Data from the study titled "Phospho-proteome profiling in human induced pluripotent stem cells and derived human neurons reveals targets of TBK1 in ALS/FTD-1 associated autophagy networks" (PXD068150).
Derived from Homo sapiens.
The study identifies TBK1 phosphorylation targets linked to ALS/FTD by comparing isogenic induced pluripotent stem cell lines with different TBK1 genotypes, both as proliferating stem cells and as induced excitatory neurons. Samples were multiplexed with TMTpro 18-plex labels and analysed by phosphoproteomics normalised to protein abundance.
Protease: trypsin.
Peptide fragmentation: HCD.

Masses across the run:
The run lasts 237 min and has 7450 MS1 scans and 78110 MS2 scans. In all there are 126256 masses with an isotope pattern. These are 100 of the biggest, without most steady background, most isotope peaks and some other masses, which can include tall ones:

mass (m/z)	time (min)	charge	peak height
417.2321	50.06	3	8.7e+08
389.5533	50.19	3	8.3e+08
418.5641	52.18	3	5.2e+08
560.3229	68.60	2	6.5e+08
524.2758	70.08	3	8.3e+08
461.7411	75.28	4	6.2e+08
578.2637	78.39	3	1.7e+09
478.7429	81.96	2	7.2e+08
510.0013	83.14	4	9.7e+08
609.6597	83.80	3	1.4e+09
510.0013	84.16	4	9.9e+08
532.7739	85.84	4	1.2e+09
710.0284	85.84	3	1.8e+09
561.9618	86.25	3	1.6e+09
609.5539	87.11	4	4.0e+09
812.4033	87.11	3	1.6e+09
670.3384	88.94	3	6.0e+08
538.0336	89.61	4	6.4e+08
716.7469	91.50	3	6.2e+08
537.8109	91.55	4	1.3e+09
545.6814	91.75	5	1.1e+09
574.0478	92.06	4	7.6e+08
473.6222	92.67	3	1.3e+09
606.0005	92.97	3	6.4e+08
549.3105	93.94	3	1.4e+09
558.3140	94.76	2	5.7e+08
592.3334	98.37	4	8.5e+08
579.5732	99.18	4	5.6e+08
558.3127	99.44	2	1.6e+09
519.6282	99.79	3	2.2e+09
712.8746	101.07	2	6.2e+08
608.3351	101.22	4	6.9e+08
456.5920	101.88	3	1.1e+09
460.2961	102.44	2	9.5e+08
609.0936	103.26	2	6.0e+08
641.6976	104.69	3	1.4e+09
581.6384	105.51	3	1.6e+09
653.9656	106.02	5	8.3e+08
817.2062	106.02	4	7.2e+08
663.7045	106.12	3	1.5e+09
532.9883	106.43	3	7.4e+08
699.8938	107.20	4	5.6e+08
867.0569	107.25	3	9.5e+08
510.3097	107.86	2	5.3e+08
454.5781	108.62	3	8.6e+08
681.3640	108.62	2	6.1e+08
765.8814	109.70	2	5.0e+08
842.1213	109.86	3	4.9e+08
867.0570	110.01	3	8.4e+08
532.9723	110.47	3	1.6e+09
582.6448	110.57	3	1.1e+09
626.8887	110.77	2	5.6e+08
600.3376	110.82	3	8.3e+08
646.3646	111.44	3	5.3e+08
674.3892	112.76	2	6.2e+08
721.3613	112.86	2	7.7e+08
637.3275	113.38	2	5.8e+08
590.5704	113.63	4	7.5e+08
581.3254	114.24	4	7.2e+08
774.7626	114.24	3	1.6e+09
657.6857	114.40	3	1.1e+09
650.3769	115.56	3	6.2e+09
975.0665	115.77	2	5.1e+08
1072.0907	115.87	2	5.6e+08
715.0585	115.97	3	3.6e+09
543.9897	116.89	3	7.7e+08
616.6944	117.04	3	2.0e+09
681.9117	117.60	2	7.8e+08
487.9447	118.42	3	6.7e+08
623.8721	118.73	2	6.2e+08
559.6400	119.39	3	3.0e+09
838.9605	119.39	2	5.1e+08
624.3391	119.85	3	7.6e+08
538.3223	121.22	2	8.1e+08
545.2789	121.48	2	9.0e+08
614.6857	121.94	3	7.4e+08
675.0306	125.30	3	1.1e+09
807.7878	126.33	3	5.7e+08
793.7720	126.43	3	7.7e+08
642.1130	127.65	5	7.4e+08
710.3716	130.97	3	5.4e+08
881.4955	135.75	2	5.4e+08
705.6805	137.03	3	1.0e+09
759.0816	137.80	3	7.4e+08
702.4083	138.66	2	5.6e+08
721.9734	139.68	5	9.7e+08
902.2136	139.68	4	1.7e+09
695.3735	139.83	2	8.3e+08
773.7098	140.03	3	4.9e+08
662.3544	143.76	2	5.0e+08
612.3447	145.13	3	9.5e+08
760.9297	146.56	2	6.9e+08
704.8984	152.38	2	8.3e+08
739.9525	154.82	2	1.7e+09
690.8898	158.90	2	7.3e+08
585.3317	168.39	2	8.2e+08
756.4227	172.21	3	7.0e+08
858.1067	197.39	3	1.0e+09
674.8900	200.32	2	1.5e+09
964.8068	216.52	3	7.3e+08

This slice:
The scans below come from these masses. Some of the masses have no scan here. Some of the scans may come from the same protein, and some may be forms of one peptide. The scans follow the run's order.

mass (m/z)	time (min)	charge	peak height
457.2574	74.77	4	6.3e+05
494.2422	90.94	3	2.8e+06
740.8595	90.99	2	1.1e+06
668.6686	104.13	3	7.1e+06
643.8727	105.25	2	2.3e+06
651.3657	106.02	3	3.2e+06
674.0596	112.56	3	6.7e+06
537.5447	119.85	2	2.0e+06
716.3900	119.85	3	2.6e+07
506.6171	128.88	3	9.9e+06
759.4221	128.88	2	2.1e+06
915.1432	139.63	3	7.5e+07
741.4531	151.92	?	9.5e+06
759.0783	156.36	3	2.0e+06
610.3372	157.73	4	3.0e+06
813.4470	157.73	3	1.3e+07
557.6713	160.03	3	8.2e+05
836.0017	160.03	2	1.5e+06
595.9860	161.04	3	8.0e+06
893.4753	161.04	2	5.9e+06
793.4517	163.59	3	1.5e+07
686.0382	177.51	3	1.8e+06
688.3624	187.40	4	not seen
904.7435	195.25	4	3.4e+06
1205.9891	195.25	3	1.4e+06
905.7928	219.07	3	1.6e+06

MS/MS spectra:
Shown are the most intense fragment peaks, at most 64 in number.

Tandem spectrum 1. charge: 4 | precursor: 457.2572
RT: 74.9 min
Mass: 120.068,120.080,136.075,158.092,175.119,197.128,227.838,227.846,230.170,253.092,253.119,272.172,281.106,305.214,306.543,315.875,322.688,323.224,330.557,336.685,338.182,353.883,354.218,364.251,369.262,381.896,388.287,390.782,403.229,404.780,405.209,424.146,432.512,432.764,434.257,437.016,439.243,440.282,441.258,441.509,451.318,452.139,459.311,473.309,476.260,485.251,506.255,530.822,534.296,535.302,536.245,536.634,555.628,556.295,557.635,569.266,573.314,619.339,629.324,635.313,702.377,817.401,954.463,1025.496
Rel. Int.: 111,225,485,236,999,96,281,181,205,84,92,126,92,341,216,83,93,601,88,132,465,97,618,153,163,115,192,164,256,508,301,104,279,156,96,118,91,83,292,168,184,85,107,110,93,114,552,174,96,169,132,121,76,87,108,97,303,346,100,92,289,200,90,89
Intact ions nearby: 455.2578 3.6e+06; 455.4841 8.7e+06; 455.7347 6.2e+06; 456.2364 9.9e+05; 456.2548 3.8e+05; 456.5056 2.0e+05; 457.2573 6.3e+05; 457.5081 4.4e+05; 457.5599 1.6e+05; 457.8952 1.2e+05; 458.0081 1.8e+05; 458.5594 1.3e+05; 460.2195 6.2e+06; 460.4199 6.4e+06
First choice: [+304.2071]-K[+304.2071]AHDM[+15.9949]ITTER (confident, 99%)
From: Protein CBFA2T1 (RUNX1T1, Q06455)
Matched peaks: 158.092 = y1-NH3 | 175.119 = y1 | 305.214 = whole tag | 315.875 = b3 3+ | 354.218 = b4 3+ | 369.262 = b1 2+ | 403.229 = b5 3+ | 404.780 = b2 2+ | 405.209 = y3 | 441.258 = precursor-CH4SO 4+ | 441.509 = precursor-CH4SO 4+ iso1 | 473.309 = b3 2+ | 506.255 = y4 | 530.822 = b4 2+ | 536.245 = y9-H2O 2+ | 619.339 = y5 | 702.377 = y6-CH4SO | 817.401 = y7-CH4SO | 954.463 = y8-CH4SO | 1025.496 = y9-CH4SO

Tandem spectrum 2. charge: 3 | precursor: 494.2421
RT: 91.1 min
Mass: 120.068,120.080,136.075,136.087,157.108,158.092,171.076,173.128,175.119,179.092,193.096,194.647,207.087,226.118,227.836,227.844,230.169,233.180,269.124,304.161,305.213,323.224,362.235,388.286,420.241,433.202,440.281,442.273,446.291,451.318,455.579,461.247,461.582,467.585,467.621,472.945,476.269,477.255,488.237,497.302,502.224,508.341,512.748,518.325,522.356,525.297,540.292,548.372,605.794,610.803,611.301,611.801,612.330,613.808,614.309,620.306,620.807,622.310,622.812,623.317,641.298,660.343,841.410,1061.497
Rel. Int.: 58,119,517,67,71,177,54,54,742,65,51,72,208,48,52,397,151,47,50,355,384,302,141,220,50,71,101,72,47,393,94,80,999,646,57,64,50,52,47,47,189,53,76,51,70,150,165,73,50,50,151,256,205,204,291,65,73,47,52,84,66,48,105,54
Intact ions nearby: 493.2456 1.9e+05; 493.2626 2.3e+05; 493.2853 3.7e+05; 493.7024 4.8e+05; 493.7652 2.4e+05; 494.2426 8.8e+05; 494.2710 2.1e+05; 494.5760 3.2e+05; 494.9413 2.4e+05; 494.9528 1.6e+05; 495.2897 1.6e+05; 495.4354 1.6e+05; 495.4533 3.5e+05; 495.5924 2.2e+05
First choice: [+304.2071]-GYSIRS[+79.9663]EER (confident, 99%)
From: Zinc finger protein 318 (ZNF318, Q5VUA4)
Matched peaks: 136.075 = imm. Y | 157.108 = y1-H2O | 158.092 = y1-NH3 | 175.119 = y1 | 304.161 = y2 | 305.213 = whole tag | 362.235 = b1 | 433.202 = y3 | 461.582 = precursor-H3PO4 3+ | 488.237 = precursor-H2O 3+ | 497.302 = a2 | 502.224 = y4-H3PO4 | 525.297 = b2 | 540.292 = b7-H3PO4 2+ | 612.330 = b3

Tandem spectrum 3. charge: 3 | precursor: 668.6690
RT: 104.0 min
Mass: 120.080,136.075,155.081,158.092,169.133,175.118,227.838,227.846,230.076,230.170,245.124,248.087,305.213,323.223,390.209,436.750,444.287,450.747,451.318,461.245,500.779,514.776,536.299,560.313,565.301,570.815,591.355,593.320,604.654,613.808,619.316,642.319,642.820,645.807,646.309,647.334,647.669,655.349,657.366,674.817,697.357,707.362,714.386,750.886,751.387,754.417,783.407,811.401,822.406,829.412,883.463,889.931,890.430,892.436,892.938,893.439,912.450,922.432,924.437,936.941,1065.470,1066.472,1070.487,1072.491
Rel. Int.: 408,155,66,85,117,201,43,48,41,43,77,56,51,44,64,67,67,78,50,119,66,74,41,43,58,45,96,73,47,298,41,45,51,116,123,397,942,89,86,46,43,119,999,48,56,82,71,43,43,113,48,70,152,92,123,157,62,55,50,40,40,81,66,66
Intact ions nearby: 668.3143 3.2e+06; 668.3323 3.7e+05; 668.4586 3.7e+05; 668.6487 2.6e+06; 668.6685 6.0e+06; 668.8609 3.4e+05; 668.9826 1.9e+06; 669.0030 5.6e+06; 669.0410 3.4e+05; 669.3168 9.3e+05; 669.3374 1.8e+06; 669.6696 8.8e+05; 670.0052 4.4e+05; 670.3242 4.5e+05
First choice: [+304.2071]-RFYEQM[+15.9949]N[+0.9840]GPVAGASR (confident, 99%)
From: Elongation factor 1-delta (EEF1D, P29692)
Matched peaks: 120.080 = imm. F | 136.075 = imm. Y | 158.092 = y1-NH3 | 175.118 = y1 | 245.124 = y2-NH3 | 305.213 = whole tag | 390.209 = y4 | 450.747 = b4 2+ | 461.245 = y5 | 514.776 = b5 2+ | 560.313 = y6 | 591.355 = b2-NH3 | 645.807 = b7 2+ | 646.309 = b7 2+ iso1 | 647.334 = precursor-CH4SO 3+ | 657.366 = y7 | 697.357 = y8-NH3 | 714.386 = y8 | 754.417 = b3-NH3 | 811.401 = y9-H2O | 829.412 = y9 | 883.463 = b4-NH3 | 912.450 = y10-CH4SO

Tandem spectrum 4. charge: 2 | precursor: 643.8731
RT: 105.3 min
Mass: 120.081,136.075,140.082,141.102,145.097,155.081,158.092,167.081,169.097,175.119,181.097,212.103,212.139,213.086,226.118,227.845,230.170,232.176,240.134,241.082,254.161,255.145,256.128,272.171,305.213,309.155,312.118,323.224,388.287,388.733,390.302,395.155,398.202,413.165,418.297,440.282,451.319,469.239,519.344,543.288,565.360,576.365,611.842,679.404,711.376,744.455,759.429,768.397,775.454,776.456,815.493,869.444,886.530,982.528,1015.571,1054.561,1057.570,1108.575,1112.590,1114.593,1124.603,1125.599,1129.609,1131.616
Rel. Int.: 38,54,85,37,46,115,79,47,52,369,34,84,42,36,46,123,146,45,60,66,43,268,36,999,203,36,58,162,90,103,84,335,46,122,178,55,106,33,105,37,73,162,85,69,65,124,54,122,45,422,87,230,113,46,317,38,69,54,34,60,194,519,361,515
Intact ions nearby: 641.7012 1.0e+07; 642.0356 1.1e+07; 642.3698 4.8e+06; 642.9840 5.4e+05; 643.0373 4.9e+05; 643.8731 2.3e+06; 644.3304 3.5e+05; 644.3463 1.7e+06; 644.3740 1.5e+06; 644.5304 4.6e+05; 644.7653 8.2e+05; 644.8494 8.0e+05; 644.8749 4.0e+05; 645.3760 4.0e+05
First choice: [+304.2071]-LTGPAAAEPR (confident, 99%)
From: Lysophosphatidylserine lipase ABHD12 (ABHD12, Q8N2K0)
Matched peaks: 158.092 = y1-NH3 | 175.119 = y1 | 226.118 = int(GPA) | 240.134 = int(PAA) | 254.161 = y2-H2O | 255.145 = y2-NH3 | 256.128 = int(TGP) | 272.171 = y2 | 305.213 = whole tag | 390.302 = a1 | 418.297 = b1 | 519.344 = b2 | 543.288 = y5 | 576.365 = b3 | 711.376 = y7 | 744.455 = b5 | 768.397 = y8 | 815.493 = b6 | 869.444 = y9 | 886.530 = b7 | 1015.571 = b8

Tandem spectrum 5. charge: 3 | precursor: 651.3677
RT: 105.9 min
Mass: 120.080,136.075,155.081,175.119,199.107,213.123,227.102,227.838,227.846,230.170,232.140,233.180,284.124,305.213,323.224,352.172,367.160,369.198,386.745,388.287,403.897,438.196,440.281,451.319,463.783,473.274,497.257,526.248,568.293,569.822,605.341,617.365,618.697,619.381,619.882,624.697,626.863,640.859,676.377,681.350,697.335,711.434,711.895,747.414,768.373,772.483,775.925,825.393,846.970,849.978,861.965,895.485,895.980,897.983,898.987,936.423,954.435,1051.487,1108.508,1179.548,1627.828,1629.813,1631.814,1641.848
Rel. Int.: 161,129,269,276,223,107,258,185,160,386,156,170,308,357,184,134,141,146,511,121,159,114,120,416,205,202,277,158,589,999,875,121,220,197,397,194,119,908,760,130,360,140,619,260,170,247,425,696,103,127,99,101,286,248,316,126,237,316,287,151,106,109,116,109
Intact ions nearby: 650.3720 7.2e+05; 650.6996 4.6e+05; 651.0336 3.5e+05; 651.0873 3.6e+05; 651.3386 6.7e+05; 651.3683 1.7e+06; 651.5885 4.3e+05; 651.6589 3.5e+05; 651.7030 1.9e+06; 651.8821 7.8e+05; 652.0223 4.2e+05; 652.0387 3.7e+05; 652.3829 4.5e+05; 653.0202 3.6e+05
First choice: no reliable match

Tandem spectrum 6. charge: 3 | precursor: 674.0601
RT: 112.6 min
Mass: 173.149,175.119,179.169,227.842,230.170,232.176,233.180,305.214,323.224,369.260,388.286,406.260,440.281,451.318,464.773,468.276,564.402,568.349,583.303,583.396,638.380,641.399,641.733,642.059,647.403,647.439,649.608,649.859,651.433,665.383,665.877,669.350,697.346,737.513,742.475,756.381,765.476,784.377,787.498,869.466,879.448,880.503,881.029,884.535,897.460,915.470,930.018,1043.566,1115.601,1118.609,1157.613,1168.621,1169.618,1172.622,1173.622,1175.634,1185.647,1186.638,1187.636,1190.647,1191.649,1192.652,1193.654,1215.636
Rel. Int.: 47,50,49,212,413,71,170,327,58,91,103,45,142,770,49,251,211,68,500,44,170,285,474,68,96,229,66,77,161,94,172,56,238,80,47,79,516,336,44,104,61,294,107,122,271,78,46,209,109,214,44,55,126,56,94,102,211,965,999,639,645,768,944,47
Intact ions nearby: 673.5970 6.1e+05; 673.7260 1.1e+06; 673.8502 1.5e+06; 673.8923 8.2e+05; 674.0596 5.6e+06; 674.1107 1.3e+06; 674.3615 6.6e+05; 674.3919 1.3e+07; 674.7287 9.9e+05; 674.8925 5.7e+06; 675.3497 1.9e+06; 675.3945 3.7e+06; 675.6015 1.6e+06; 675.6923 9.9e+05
First choice: [+304.2071]-K[+304.2071]PTAEAS[+79.9663]PVK[+304.2071] (fairly confident, 90%)
From: Uncharacterized protein C15orf39 (C15orf39, Q6ZRI6)
Matched peaks: 305.214 = whole tag | 369.260 = b1 2+ | 451.318 = y1 | 568.349 = b5 2+ | 638.380 = b7-H3PO4 2+ | 641.399 = precursor-H3PO4 3+ | 641.733 = precursor-H3PO4 3+ iso1 | 647.439 = y3 | 737.513 = b1 | 787.498 = y5-H3PO4

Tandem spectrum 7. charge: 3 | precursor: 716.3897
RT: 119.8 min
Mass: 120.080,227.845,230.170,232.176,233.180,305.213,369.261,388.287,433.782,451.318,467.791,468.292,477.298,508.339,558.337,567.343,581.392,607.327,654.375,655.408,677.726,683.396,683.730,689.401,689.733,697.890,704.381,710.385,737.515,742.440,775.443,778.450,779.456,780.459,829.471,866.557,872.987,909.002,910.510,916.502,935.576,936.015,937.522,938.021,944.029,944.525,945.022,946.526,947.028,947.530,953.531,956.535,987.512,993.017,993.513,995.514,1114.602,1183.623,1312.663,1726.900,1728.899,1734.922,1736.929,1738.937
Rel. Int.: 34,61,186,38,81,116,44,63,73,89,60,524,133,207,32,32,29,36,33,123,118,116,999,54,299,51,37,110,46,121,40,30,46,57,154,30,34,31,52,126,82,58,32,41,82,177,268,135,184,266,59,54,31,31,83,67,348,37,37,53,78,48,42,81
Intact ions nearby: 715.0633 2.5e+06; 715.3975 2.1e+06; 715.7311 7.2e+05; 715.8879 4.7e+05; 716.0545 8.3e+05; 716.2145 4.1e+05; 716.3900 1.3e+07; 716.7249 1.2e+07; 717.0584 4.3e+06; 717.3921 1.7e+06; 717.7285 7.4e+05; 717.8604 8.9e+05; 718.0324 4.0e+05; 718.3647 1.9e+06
First choice: [+304.2071]-K[+304.2071]ES[+79.9663]PTSSSFGK[+304.2071] (confident, 99%)
From: Zinc finger protein 318 (ZNF318, Q5VUA4)
Matched peaks: 120.080 = imm. F | 305.213 = whole tag | 369.261 = b1 2+ | 433.782 = b2 2+ | 451.318 = y1 | 468.292 = b3-H3PO4 2+ | 508.339 = y2 | 567.343 = b5-H3PO4 2+ | 607.327 = b5-H2O 2+ | 654.375 = b7-H3PO4 2+ | 655.408 = y3 | 683.730 = precursor-H3PO4 3+ | 697.890 = b8-H3PO4 2+ | 710.385 = precursor-H2O 3+ | 737.515 = b1 | 742.440 = y4 | 829.471 = y5 | 866.557 = b2 | 916.502 = y6 | 935.576 = b3-H3PO4 | 1114.602 = y8 | 1183.623 = y9-H3PO4 | 1312.663 = y10-H3PO4

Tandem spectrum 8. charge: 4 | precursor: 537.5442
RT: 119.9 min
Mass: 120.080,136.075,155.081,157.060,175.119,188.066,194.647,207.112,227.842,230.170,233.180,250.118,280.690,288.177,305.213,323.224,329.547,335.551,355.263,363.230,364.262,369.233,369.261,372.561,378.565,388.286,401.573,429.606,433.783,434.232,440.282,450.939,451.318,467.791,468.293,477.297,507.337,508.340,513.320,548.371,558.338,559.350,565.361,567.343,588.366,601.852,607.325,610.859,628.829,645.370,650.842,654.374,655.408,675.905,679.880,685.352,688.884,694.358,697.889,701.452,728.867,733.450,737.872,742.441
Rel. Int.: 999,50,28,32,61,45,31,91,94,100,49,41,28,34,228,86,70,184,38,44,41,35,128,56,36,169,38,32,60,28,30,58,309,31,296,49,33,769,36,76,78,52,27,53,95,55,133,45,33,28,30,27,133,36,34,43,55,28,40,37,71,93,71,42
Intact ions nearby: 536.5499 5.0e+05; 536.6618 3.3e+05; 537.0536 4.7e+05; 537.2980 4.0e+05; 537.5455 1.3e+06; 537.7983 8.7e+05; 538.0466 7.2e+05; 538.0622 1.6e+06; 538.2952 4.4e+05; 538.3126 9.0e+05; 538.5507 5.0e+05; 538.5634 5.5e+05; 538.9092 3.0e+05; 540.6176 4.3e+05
Same neutral mass as scan 7, at another charge and at about the same time. Shared peaks include that scan's b1 2+, b2 2+, y1, y2, y3 and y4.
First choice: [+304.2071]-K[+304.2071]ES[+79.9663]PTSSSFGK[+304.2071] (fairly confident, 95%)
From: Zinc finger protein 318 (ZNF318, Q5VUA4)
Matched peaks: 120.080 = imm. F | 305.213 = whole tag | 369.261 = b1 2+ | 433.783 = b2 2+ | 451.318 = y1 | 468.293 = b3-H3PO4 2+ | 508.340 = y2 | 567.343 = b5-H3PO4 2+ | 607.325 = b5-H2O 2+ | 610.859 = b6-H3PO4 2+ | 650.842 = b6-H2O 2+ | 654.374 = b7-H3PO4 2+ | 655.408 = y3 | 694.358 = b7-H2O 2+ | 697.889 = b8-H3PO4 2+ | 737.872 = b8-H2O 2+ | 742.441 = y4

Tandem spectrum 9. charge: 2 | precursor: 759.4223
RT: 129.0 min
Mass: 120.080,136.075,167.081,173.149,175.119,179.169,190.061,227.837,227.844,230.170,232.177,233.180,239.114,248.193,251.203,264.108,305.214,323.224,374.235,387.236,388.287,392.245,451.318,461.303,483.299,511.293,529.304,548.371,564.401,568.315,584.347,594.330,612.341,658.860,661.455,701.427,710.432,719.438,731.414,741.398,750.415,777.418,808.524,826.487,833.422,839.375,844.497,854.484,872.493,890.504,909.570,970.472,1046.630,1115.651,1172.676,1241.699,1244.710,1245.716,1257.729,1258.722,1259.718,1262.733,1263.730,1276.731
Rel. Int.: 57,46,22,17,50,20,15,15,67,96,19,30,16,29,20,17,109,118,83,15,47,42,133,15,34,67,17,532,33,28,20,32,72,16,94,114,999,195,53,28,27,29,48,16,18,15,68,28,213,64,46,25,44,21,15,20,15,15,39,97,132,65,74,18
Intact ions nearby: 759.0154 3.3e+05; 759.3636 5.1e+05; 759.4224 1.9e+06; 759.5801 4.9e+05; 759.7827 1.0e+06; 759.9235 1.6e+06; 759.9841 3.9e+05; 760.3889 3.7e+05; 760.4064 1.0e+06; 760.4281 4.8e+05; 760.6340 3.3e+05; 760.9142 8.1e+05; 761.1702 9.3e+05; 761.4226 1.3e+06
First choice: [+304.2071]-S[+79.9663]HTFLPK[+304.2071] (fairly confident, 90%); else [+304.2071]-SHT[+79.9663]FLPK[+304.2071] (doubtful, 5%)
These differ only in where the modification sits.
From: 2',3'-cyclic-nucleotide 3'-phosphodiesterase (CNP, P09543)
Matched peaks (top candidate): 120.080 = imm. F | 239.114 = int(HT) | 305.214 = whole tag | 451.318 = y1 | 511.293 = b2-H3PO4 | 548.371 = y2 | 612.341 = b3-H3PO4 | 661.455 = y3 | 710.432 = precursor-H3PO4 2+ | 750.415 = precursor-H2O 2+ | 808.524 = y4 | 839.375 = b4-H2O | 872.493 = b5-H3PO4 | 909.570 = y5 | 970.472 = b5 | 1046.630 = y6

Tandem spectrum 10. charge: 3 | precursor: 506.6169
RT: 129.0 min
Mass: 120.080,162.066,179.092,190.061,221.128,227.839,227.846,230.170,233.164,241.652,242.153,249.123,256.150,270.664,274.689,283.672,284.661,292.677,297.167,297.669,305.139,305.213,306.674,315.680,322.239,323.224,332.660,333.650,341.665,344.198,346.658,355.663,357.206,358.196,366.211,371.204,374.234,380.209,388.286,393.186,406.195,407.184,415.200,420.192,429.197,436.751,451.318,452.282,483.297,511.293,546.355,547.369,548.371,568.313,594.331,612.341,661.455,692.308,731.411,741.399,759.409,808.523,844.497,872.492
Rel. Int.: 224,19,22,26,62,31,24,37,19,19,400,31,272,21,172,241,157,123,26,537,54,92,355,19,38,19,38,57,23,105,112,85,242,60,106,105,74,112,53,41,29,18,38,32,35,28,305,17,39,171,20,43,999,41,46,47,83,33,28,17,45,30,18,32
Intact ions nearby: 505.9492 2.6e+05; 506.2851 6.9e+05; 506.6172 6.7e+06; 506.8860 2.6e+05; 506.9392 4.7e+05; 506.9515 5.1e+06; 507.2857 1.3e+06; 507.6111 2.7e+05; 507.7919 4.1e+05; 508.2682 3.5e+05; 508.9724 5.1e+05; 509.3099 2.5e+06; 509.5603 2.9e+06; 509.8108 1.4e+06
Same neutral mass as scan 9, at another charge and at about the same time. Recurring here: scan 9's y1, y2, y3 and y4.
First choice: [+304.2071]-S[+79.9663]HTFLPK[+304.2071] (confident, 99%)
From: 2',3'-cyclic-nucleotide 3'-phosphodiesterase (CNP, P09543)
Matched peaks: 120.080 = imm. F | 221.128 = int(TF-CO) | 249.123 = int(TF) | 256.150 = b2-H3PO4 2+ | 274.689 = y2 2+ | 305.139 = b2 2+ | 305.213 = whole tag | 306.674 = b3-H3PO4 2+ | 346.658 = b3-H2O 2+ | 355.663 = b3 2+ | 380.209 = b4-H3PO4 2+ | 420.192 = b4-H2O 2+ | 429.197 = b4 2+ | 436.751 = b5-H3PO4 2+ | 451.318 = y1 | 511.293 = b2-H3PO4 | 548.371 = y2 | 612.341 = b3-H3PO4 | 661.455 = y3 | 692.308 = b3-H2O | 759.409 = b4-H3PO4 | 808.523 = y4 | 872.492 = b5-H3PO4

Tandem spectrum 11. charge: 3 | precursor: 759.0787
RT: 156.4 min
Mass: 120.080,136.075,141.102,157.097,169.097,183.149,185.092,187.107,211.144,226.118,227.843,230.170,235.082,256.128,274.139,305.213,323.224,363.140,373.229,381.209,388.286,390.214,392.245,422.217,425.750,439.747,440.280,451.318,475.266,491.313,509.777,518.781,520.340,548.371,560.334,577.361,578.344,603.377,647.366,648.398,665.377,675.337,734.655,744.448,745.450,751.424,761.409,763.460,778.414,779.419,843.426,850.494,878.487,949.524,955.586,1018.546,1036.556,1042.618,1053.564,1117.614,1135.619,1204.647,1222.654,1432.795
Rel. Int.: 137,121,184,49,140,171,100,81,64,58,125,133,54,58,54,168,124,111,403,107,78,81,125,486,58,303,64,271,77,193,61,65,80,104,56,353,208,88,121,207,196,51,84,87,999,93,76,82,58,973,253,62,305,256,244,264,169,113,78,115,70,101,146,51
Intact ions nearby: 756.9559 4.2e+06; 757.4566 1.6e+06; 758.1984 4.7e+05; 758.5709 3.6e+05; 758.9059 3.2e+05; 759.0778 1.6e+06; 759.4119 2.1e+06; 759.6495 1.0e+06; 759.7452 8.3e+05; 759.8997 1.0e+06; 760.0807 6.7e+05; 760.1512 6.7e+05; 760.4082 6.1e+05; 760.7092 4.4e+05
First choice: [+304.2071]-SVSSNVASVSPIPAGS[+79.9663]K[+304.2071] (confident, 99%)
From: Cytoplasmic dynein 1 light intermediate chain 1 (DYNC1LI1, Q9Y6G9)
Matched peaks: 141.102 = int(PA-CO) | 157.097 = int(SP-CO) | 169.097 = int(PA) | 183.149 = int(PI-CO) | 185.092 = int(SP) | 187.107 = int(VS) | 211.144 = int(PI) | 226.118 = int(PAG) | 256.128 = int(VSS-H2O) | 274.139 = int(VSS) | 305.213 = whole tag | 373.229 = y5-H3PO4 2+ | 392.245 = b1 | 422.217 = y5 2+ | 451.318 = y1 | 491.313 = b2 | 520.340 = y2-H3PO4 | 560.334 = b3-H2O | 577.361 = y3-H3PO4 | 578.344 = b3 | 647.366 = b4-H2O | 648.398 = y4-H3PO4 | 665.377 = b4 | 675.337 = y3 | 745.450 = y5-H3PO4 | 751.424 = a5 | 761.409 = b5-H2O | 779.419 = b5 | 843.426 = y5 | 850.494 = a6 | 878.487 = b6 | 949.524 = b7 | 955.586 = y7-H3PO4 | 1018.546 = b8-H2O | 1036.556 = b8 | 1042.618 = y8-H3PO4 | 1053.564 = y7 | 1117.614 = b9-H2O | 1135.619 = b9 | 1204.647 = b10-H2O | 1222.654 = b10 | 1432.795 = b12

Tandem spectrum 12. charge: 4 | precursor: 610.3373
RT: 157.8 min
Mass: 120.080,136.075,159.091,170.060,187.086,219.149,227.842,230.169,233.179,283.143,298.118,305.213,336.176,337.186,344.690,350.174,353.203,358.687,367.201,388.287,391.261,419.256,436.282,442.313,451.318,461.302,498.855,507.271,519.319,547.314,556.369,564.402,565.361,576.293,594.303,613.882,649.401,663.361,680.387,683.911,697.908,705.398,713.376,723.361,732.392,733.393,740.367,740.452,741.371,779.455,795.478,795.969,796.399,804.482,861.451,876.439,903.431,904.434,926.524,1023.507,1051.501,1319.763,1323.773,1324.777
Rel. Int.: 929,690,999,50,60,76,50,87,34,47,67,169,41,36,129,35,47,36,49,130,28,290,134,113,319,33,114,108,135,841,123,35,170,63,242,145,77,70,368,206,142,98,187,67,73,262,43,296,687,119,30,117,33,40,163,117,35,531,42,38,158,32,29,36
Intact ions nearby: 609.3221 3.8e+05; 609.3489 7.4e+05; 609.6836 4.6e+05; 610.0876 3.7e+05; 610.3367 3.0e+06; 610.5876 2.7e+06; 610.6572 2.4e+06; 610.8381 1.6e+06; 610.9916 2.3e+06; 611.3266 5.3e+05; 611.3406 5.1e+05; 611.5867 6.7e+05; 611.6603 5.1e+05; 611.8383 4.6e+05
First choice: [+304.2071]-NQWQLS[+79.9663]ADDLK[+304.2071]K[+304.2071] (confident, 99%)
From: 2',3'-cyclic-nucleotide 3'-phosphodiesterase (CNP, P09543)
Matched peaks: 159.091 = imm. W | 305.213 = whole tag | 391.261 = a1 | 419.256 = b1 | 442.313 = y2 2+ | 451.318 = y1 | 498.855 = y3 2+ | 519.319 = a2 | 547.314 = b2 | 556.369 = y4 2+ | 613.882 = y5 2+ | 649.401 = y6 2+ | 683.911 = y7-H3PO4 2+ | 705.398 = a3 | 733.393 = b3 | 740.452 = y8-H3PO4 2+ | 804.482 = y9-H3PO4 2+ | 861.451 = b4

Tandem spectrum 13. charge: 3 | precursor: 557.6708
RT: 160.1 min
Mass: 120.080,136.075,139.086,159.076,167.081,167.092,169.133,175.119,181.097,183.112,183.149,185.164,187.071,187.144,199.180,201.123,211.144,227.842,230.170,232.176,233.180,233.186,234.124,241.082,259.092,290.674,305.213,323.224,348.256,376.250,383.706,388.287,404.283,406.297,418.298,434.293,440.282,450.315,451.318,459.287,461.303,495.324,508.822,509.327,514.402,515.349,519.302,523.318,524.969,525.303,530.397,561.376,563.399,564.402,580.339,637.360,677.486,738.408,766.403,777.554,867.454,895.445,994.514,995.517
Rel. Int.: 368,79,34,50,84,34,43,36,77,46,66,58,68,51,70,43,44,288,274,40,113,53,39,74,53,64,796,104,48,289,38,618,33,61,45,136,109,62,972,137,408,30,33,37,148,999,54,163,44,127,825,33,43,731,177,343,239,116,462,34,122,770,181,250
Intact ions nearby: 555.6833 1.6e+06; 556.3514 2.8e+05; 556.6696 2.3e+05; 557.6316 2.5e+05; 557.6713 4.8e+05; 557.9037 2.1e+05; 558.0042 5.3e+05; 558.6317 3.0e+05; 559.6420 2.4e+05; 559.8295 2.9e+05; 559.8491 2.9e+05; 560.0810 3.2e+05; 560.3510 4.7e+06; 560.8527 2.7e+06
First choice: [+304.2071]-AFGGEEVILK[+304.2071] (confident, 99%)
From: Zinc finger protein 318 (ZNF318, Q5VUA4)
Matched peaks: 120.080 = imm. F | 159.076 = int(GE-CO) | 187.071 = int(GE) | 241.082 = int(EE-H2O) | 259.092 = int(EE) | 305.213 = whole tag | 348.256 = a1 | 376.250 = b1 | 434.293 = y1-NH3 | 451.318 = y1 | 495.324 = a2 | 508.822 = y6-H2O 2+ | 509.327 = y6-H2O 2+ iso1 | 523.318 = b2 | 564.402 = y2 | 580.339 = b3 | 637.360 = b4 | 677.486 = y3 | 738.408 = a5 | 766.403 = b5 | 867.454 = a6 | 895.445 = b6 | 994.514 = b7

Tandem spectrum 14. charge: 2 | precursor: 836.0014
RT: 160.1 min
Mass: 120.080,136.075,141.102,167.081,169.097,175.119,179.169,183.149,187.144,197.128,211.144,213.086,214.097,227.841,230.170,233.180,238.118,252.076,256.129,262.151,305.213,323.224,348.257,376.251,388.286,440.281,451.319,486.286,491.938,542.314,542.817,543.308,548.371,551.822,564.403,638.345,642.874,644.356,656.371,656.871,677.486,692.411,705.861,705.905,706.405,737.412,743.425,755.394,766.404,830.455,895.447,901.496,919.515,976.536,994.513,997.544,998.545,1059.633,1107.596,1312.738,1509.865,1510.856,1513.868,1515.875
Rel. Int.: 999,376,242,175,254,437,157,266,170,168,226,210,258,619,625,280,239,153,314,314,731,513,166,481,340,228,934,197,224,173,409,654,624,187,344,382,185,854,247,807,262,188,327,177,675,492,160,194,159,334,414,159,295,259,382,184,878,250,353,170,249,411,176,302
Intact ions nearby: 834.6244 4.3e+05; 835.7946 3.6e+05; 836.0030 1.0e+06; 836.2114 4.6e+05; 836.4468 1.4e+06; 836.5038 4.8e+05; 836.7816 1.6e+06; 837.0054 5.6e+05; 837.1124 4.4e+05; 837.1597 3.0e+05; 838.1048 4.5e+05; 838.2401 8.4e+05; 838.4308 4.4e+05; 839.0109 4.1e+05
Same neutral mass as scan 13, at another charge and at about the same time. The peaks in common include scan 13's b1, b5, b6, b7, y1, y2 and y3.
First choice: [+304.2071]-AFGGEEVILK[+304.2071] (confident, 99%)
From: Zinc finger protein 318 (ZNF318, Q5VUA4)
Matched peaks: 120.080 = imm. F | 305.213 = whole tag | 348.257 = a1 | 376.251 = b1 | 451.319 = y1 | 564.403 = y2 | 677.486 = y3 | 766.404 = b5 | 895.447 = b6 | 994.513 = b7 | 1107.596 = b8

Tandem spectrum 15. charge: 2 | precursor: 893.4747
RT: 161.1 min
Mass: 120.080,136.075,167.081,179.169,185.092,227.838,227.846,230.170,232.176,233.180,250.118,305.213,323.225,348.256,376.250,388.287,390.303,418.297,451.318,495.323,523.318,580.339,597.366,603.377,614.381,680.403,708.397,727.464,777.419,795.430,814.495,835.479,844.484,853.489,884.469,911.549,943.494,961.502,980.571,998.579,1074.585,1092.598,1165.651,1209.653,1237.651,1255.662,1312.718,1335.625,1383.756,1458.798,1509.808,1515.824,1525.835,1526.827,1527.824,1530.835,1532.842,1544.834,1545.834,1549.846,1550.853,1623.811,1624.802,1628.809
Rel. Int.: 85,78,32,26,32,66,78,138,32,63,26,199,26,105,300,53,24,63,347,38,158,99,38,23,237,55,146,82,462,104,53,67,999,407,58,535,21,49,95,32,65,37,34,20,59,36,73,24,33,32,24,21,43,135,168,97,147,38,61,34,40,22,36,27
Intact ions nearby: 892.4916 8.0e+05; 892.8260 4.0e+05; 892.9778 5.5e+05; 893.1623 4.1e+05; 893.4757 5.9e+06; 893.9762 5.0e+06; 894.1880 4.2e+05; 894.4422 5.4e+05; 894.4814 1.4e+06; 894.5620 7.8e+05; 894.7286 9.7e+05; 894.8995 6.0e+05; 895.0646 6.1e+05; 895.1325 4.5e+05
First choice: [+304.2071]-AFGQS[+79.9663]PSLYK[+304.2071] (confident, 99%)
From: Zinc finger protein 90 homolog (ZFP90, Q8TF47)
Matched peaks: 120.080 = imm. F | 136.075 = imm. Y | 167.081 = int(PS-H2O) | 185.092 = int(PS) | 305.213 = whole tag | 348.256 = a1 | 376.250 = b1 | 451.318 = y1 | 495.323 = a2 | 523.318 = b2 | 580.339 = b3 | 614.381 = y2 | 680.403 = a4 | 708.397 = b4 | 727.464 = y3 | 777.419 = b5-H3PO4 | 814.495 = y4 | 844.484 = precursor-H3PO4 2+ | 884.469 = precursor-H2O 2+ | 911.549 = y5 | 961.502 = b7-H3PO4 | 980.571 = y6-H3PO4 | 1074.585 = b8-H3PO4 | 1165.651 = y8-H3PO4 | 1237.651 = b9-H3PO4 | 1312.718 = y9-H3PO4 | 1335.625 = b9

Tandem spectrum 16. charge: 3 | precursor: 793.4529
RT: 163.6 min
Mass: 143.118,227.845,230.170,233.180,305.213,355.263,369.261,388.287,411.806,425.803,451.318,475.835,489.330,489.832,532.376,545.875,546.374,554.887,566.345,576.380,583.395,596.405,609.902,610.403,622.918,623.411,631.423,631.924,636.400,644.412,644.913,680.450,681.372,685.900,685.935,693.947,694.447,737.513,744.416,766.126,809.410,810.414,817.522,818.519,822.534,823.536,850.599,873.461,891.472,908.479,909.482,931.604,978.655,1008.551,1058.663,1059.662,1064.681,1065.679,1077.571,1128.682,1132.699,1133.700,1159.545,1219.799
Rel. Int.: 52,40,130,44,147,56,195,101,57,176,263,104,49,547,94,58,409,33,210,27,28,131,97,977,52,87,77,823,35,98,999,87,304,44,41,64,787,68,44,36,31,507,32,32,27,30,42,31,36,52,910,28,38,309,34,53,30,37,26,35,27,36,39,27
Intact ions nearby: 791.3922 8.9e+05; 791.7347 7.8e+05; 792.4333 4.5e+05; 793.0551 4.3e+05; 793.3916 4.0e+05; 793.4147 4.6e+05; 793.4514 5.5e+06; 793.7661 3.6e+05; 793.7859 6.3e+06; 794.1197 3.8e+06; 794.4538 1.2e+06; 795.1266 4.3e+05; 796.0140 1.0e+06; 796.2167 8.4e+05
First choice: [+304.2071]-K[+304.2071]LQIQC[+47.9847]VVEDDK[+304.2071] (fairly confident, 90%)
From: Elongation factor 1-delta (EEF1D, P29692) (or a close relative)
Matched peaks: 305.213 = whole tag | 369.261 = b1 2+ | 425.803 = b2 2+ | 451.318 = y1 | 489.832 = b3 2+ | 546.374 = b4 2+ | 566.345 = y2 | 610.403 = b5 2+ | 681.372 = y3 | 685.900 = b6 2+ | 737.513 = b1 | 810.414 = y4 | 850.599 = b2 | 891.472 = y5-H2O | 909.482 = y5 | 978.655 = b3 | 1008.551 = y6 | 1159.545 = y7 | 1219.799 = b5

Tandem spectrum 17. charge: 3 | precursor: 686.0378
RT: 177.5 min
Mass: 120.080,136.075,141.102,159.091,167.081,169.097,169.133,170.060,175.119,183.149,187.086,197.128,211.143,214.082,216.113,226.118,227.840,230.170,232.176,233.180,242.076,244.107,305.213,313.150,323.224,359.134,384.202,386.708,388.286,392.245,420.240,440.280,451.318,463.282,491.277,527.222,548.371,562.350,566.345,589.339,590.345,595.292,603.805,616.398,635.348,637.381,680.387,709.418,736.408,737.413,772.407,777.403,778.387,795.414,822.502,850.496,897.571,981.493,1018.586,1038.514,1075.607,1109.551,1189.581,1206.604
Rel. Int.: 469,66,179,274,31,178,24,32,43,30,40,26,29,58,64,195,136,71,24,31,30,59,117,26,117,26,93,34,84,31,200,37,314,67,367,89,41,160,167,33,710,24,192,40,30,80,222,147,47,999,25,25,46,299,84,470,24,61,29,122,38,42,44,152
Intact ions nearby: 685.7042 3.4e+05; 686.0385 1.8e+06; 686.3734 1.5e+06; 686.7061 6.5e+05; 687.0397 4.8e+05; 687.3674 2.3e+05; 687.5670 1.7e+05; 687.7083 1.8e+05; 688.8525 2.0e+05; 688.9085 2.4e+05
First choice: [+304.2071]-DAVFIPAGWDNDK[+304.2071] (confident, 99%)
From: Cytoplasmic dynein 1 light intermediate chain 1 (DYNC1LI1, Q9Y6G9)
Matched peaks: 120.080 = imm. F | 141.102 = int(PA-CO) | 159.091 = imm. W | 169.097 = int(PA) | 183.149 = int(IP-CO) | 211.143 = int(IP) | 216.113 = int(GW-CO) | 226.118 = int(PAG) | 244.107 = int(GW) | 305.213 = whole tag | 359.134 = int(GWD) | 392.245 = a1 | 420.240 = b1 | 451.318 = y1 | 463.282 = a2 | 491.277 = b2 | 527.222 = int(PAGWD) | 562.350 = a3 | 566.345 = y2 | 590.345 = b3 | 595.292 = y8-NH3 2+ | 603.805 = y8 2+ | 680.387 = y3 | 709.418 = a4 | 737.413 = b4 | 777.403 = y4-H2O | 778.387 = y4-NH3 | 795.414 = y4 | 822.502 = a5 | 850.496 = b5 | 981.493 = y5 | 1018.586 = b7 | 1038.514 = y6 | 1075.607 = b8 | 1109.551 = y7 | 1189.581 = y8-NH3 | 1206.604 = y8

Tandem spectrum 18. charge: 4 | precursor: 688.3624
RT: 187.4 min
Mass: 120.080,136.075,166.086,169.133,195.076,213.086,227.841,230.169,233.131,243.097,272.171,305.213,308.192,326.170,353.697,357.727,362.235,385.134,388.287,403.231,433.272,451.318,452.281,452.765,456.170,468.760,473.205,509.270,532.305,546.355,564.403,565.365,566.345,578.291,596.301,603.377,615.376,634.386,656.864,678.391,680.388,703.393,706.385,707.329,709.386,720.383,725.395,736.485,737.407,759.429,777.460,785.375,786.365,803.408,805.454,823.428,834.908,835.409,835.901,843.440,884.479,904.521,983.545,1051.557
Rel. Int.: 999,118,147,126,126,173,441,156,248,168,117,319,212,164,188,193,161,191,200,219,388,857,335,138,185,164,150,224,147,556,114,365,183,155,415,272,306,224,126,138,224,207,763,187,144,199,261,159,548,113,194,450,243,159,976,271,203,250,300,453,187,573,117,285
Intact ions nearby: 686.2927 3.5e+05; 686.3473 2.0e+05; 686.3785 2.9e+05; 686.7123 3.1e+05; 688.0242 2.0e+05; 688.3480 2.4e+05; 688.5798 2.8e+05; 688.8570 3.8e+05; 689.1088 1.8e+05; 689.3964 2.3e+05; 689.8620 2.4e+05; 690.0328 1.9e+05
First choice: [+304.2071]-GM[+15.9949]SLNLEPDNVGVVVFGNDK[+304.2071] + a sodium ion in place of a proton (+21.982 Da) (site open) (fairly confident, 90%)
From: ATP synthase F(1) complex subunit alpha, mitochondrial (ATP5F1A, P25705)
Matched peaks: 120.080 = imm. F | 305.213 = whole tag | 362.235 = b1 | 403.231 = int(VVFG) | 451.318 = y1 | 509.270 = b2 | 532.305 = b3-CH4SO | 566.345 = y2 | 578.291 = b3-H2O | 596.301 = b3 | 680.388 = y3 | 709.386 = b4 | 720.383 = y4-NH3 | 737.407 = y4 | 759.429 = b5-CH4SO | 823.428 = b5 | 843.440 = y13 2+ | 884.479 = y5 | 983.545 = y6

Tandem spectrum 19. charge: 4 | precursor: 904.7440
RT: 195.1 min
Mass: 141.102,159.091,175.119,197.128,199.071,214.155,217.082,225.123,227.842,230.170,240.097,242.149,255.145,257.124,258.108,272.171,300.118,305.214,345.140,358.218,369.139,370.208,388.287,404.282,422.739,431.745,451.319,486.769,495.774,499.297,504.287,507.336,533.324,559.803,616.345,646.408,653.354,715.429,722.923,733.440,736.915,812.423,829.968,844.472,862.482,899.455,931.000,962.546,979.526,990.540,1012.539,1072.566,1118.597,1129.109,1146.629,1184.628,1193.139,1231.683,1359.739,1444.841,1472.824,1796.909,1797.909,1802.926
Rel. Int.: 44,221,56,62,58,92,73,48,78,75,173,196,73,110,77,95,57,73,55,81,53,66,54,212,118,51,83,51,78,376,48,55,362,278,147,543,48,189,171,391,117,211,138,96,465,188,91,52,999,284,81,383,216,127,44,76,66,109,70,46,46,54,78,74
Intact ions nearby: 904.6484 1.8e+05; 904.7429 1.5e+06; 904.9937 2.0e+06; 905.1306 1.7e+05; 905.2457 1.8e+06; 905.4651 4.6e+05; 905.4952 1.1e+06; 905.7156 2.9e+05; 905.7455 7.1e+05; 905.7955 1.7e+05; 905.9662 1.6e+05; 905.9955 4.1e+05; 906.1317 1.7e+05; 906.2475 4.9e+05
First choice: [+304.2071]-VELSEQQLQLWPSDVDK[+304.2071]LSPTDNLPR (confident, 99%)
From: 2',3'-cyclic-nucleotide 3'-phosphodiesterase (CNP, P09543)
Matched peaks: 159.091 = imm. W | 175.119 = y1 | 199.071 = int(SE-H2O) | 214.155 = int(QL-CO) | 217.082 = int(SE) | 240.097 = int(EQ-H2O) | 242.149 = int(QL) | 255.145 = y2-NH3 | 257.124 = int(QQ) | 258.108 = int(EQ) | 272.171 = y2 | 300.118 = int(PSD) | 305.214 = whole tag | 345.140 = int(SEQ) | 370.208 = int(QQL) | 404.282 = b1 | 499.297 = y4 | 533.324 = b2 | 646.408 = b3 | 653.354 = y15 3+ | 715.429 = b4-H2O | 722.923 = y10 2+ | 733.440 = b4 | 812.423 = y7 | 829.968 = y12 2+ | 844.472 = b5-H2O | 862.482 = b5 | 899.455 = y8 | 931.000 = y14 2+ | 962.546 = a6 | 979.526 = y15 2+ | 990.540 = b6 | 1012.539 = y9 | 1072.566 = y16 2+ | 1118.597 = b7 | 1129.109 = y17 2+ | 1184.628 = y18-NH3 2+ | 1193.139 = y18 2+ | 1231.683 = b8 | 1359.739 = b9 | 1444.841 = y10 | 1472.824 = b10

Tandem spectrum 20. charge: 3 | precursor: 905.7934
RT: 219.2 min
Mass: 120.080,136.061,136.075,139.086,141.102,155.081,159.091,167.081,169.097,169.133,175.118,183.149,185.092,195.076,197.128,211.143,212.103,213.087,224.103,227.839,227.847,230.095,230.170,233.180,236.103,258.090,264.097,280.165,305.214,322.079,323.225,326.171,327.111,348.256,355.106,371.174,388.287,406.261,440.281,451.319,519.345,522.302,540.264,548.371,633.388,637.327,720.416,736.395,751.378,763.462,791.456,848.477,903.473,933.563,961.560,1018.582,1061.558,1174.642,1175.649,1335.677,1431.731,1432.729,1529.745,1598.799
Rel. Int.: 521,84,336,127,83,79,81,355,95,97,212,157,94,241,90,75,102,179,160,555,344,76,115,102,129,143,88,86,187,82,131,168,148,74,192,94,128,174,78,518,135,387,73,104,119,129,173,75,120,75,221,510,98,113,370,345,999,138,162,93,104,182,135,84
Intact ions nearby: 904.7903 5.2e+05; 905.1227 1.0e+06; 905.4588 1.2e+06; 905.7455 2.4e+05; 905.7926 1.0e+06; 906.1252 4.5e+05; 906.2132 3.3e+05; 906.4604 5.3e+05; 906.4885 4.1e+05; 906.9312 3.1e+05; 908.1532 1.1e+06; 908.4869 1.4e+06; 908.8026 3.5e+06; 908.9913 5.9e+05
First choice: [+304.2071]-TINSAGLGPS[+79.9663]PC[+57.0215]LPDLVDFVTR picked at isotope +2 (confident, 99%)
From: Zinc finger protein 318 (ZNF318, Q5VUA4)
Matched peaks: 120.080 = imm. F | 175.118 = y1 | 305.214 = whole tag | 322.079 = int(GPS[+79.9663]) | 326.171 = int(LPD) | 371.174 = int(PC[+57.0215]L) | 406.261 = b1 | 519.345 = b2 | 522.302 = y4 | 540.264 = int(PDLVD) | 633.388 = b3 | 637.327 = y5 | 720.416 = b4 | 736.395 = y6 | 763.462 = a5 | 791.456 = b5 | 848.477 = b6 | 933.563 = a7 | 961.560 = b7 | 1018.582 = b8 | 1061.558 = y9 | 1174.642 = y10 | 1175.649 = y10 iso1 | 1431.731 = y12 | 1432.729 = y12 iso1

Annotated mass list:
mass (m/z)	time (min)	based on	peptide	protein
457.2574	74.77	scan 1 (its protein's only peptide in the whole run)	[+304.2071]-K[+304.2071]AHDM[+15.9949]ITTER	RUNX1T1 (rests on one peptide)
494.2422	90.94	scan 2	[+304.2071]-GYSIRS[+79.9663]EER	ZNF318
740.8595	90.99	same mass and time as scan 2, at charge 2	[+304.2071]-GYSIRS[+79.9663]EER	ZNF318
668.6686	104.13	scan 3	[+304.2071]-RFYEQM[+15.9949]N[+0.9840]GPVAGASR	EEF1D
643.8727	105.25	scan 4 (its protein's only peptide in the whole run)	[+304.2071]-LTGPAAAEPR	ABHD12 (rests on one peptide)
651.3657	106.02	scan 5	no label	-
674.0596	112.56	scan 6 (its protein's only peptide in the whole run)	[+304.2071]-K[+304.2071]PTAEAS[+79.9663]PVK[+304.2071]	C15orf39 (rests on one peptide)
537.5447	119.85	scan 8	[+304.2071]-K[+304.2071]ES[+79.9663]PTSSSFGK[+304.2071]	ZNF318
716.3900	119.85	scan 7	[+304.2071]-K[+304.2071]ES[+79.9663]PTSSSFGK[+304.2071]	ZNF318
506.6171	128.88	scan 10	[+304.2071]-S[+79.9663]HTFLPK[+304.2071]	CNP
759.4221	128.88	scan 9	[+304.2071]-S[+79.9663]HTFLPK[+304.2071] (site uncertain)	CNP
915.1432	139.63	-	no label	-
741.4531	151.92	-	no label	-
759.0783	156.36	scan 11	[+304.2071]-SVSSNVASVSPIPAGS[+79.9663]K[+304.2071]	DYNC1LI1
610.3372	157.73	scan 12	[+304.2071]-NQWQLS[+79.9663]ADDLK[+304.2071]K[+304.2071]	CNP
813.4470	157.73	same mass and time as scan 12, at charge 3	[+304.2071]-NQWQLS[+79.9663]ADDLK[+304.2071]K[+304.2071]	CNP
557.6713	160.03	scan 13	[+304.2071]-AFGGEEVILK[+304.2071]	ZNF318
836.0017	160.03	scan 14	[+304.2071]-AFGGEEVILK[+304.2071]	ZNF318
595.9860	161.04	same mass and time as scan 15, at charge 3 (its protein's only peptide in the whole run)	[+304.2071]-AFGQS[+79.9663]PSLYK[+304.2071]	ZFP90 (rests on one peptide)
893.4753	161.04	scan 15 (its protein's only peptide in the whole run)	[+304.2071]-AFGQS[+79.9663]PSLYK[+304.2071]	ZFP90 (rests on one peptide)
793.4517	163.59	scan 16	[+304.2071]-K[+304.2071]LQIQC[+47.9847]VVEDDK[+304.2071]	EEF1D (or a close relative)
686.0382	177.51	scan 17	[+304.2071]-DAVFIPAGWDNDK[+304.2071]	DYNC1LI1
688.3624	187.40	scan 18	[+304.2071]-GM[+15.9949]SLNLEPDNVGVVVFGNDK[+304.2071] with a sodium ion in place of a proton (+21.982 Da); the site is not settled	ATP5F1A
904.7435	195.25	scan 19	[+304.2071]-VELSEQQLQLWPSDVDK[+304.2071]LSPTDNLPR	CNP
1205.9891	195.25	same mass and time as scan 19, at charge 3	[+304.2071]-VELSEQQLQLWPSDVDK[+304.2071]LSPTDNLPR	CNP
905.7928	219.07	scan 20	[+304.2071]-TINSAGLGPS[+79.9663]PC[+57.0215]LPDLVDFVTR picked at isotope +2	ZNF318

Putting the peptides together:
- Scans 2, 7, 8, 13, 14 and 20: 4 peptides of Zinc finger protein 318 (ZNF318, Q5VUA4). These scans cover residues 259-267, 1265-1275, 1409-1418 and 2157-2178 of its 2279 residues.
- Scans 3 and 16: 2 peptides of Elongation factor 1-delta (EEF1D, P29692). These scans cover residues 24-38 and 242-253 of its 281 residues. 1 of the peptides could also come from a close relative.
- Scans 9, 10, 12 and 19: 3 peptides of 2',3'-cyclic-nucleotide 3'-phosphodiesterase (CNP, P09543). These scans cover residues 9-15, 165-176 and 300-325 of its 421 residues.
- Scans 11 and 17: 2 peptides of Cytoplasmic dynein 1 light intermediate chain 1 (DYNC1LI1, Q9Y6G9). These scans cover residues 319-331 and 412-428 of its 523 residues.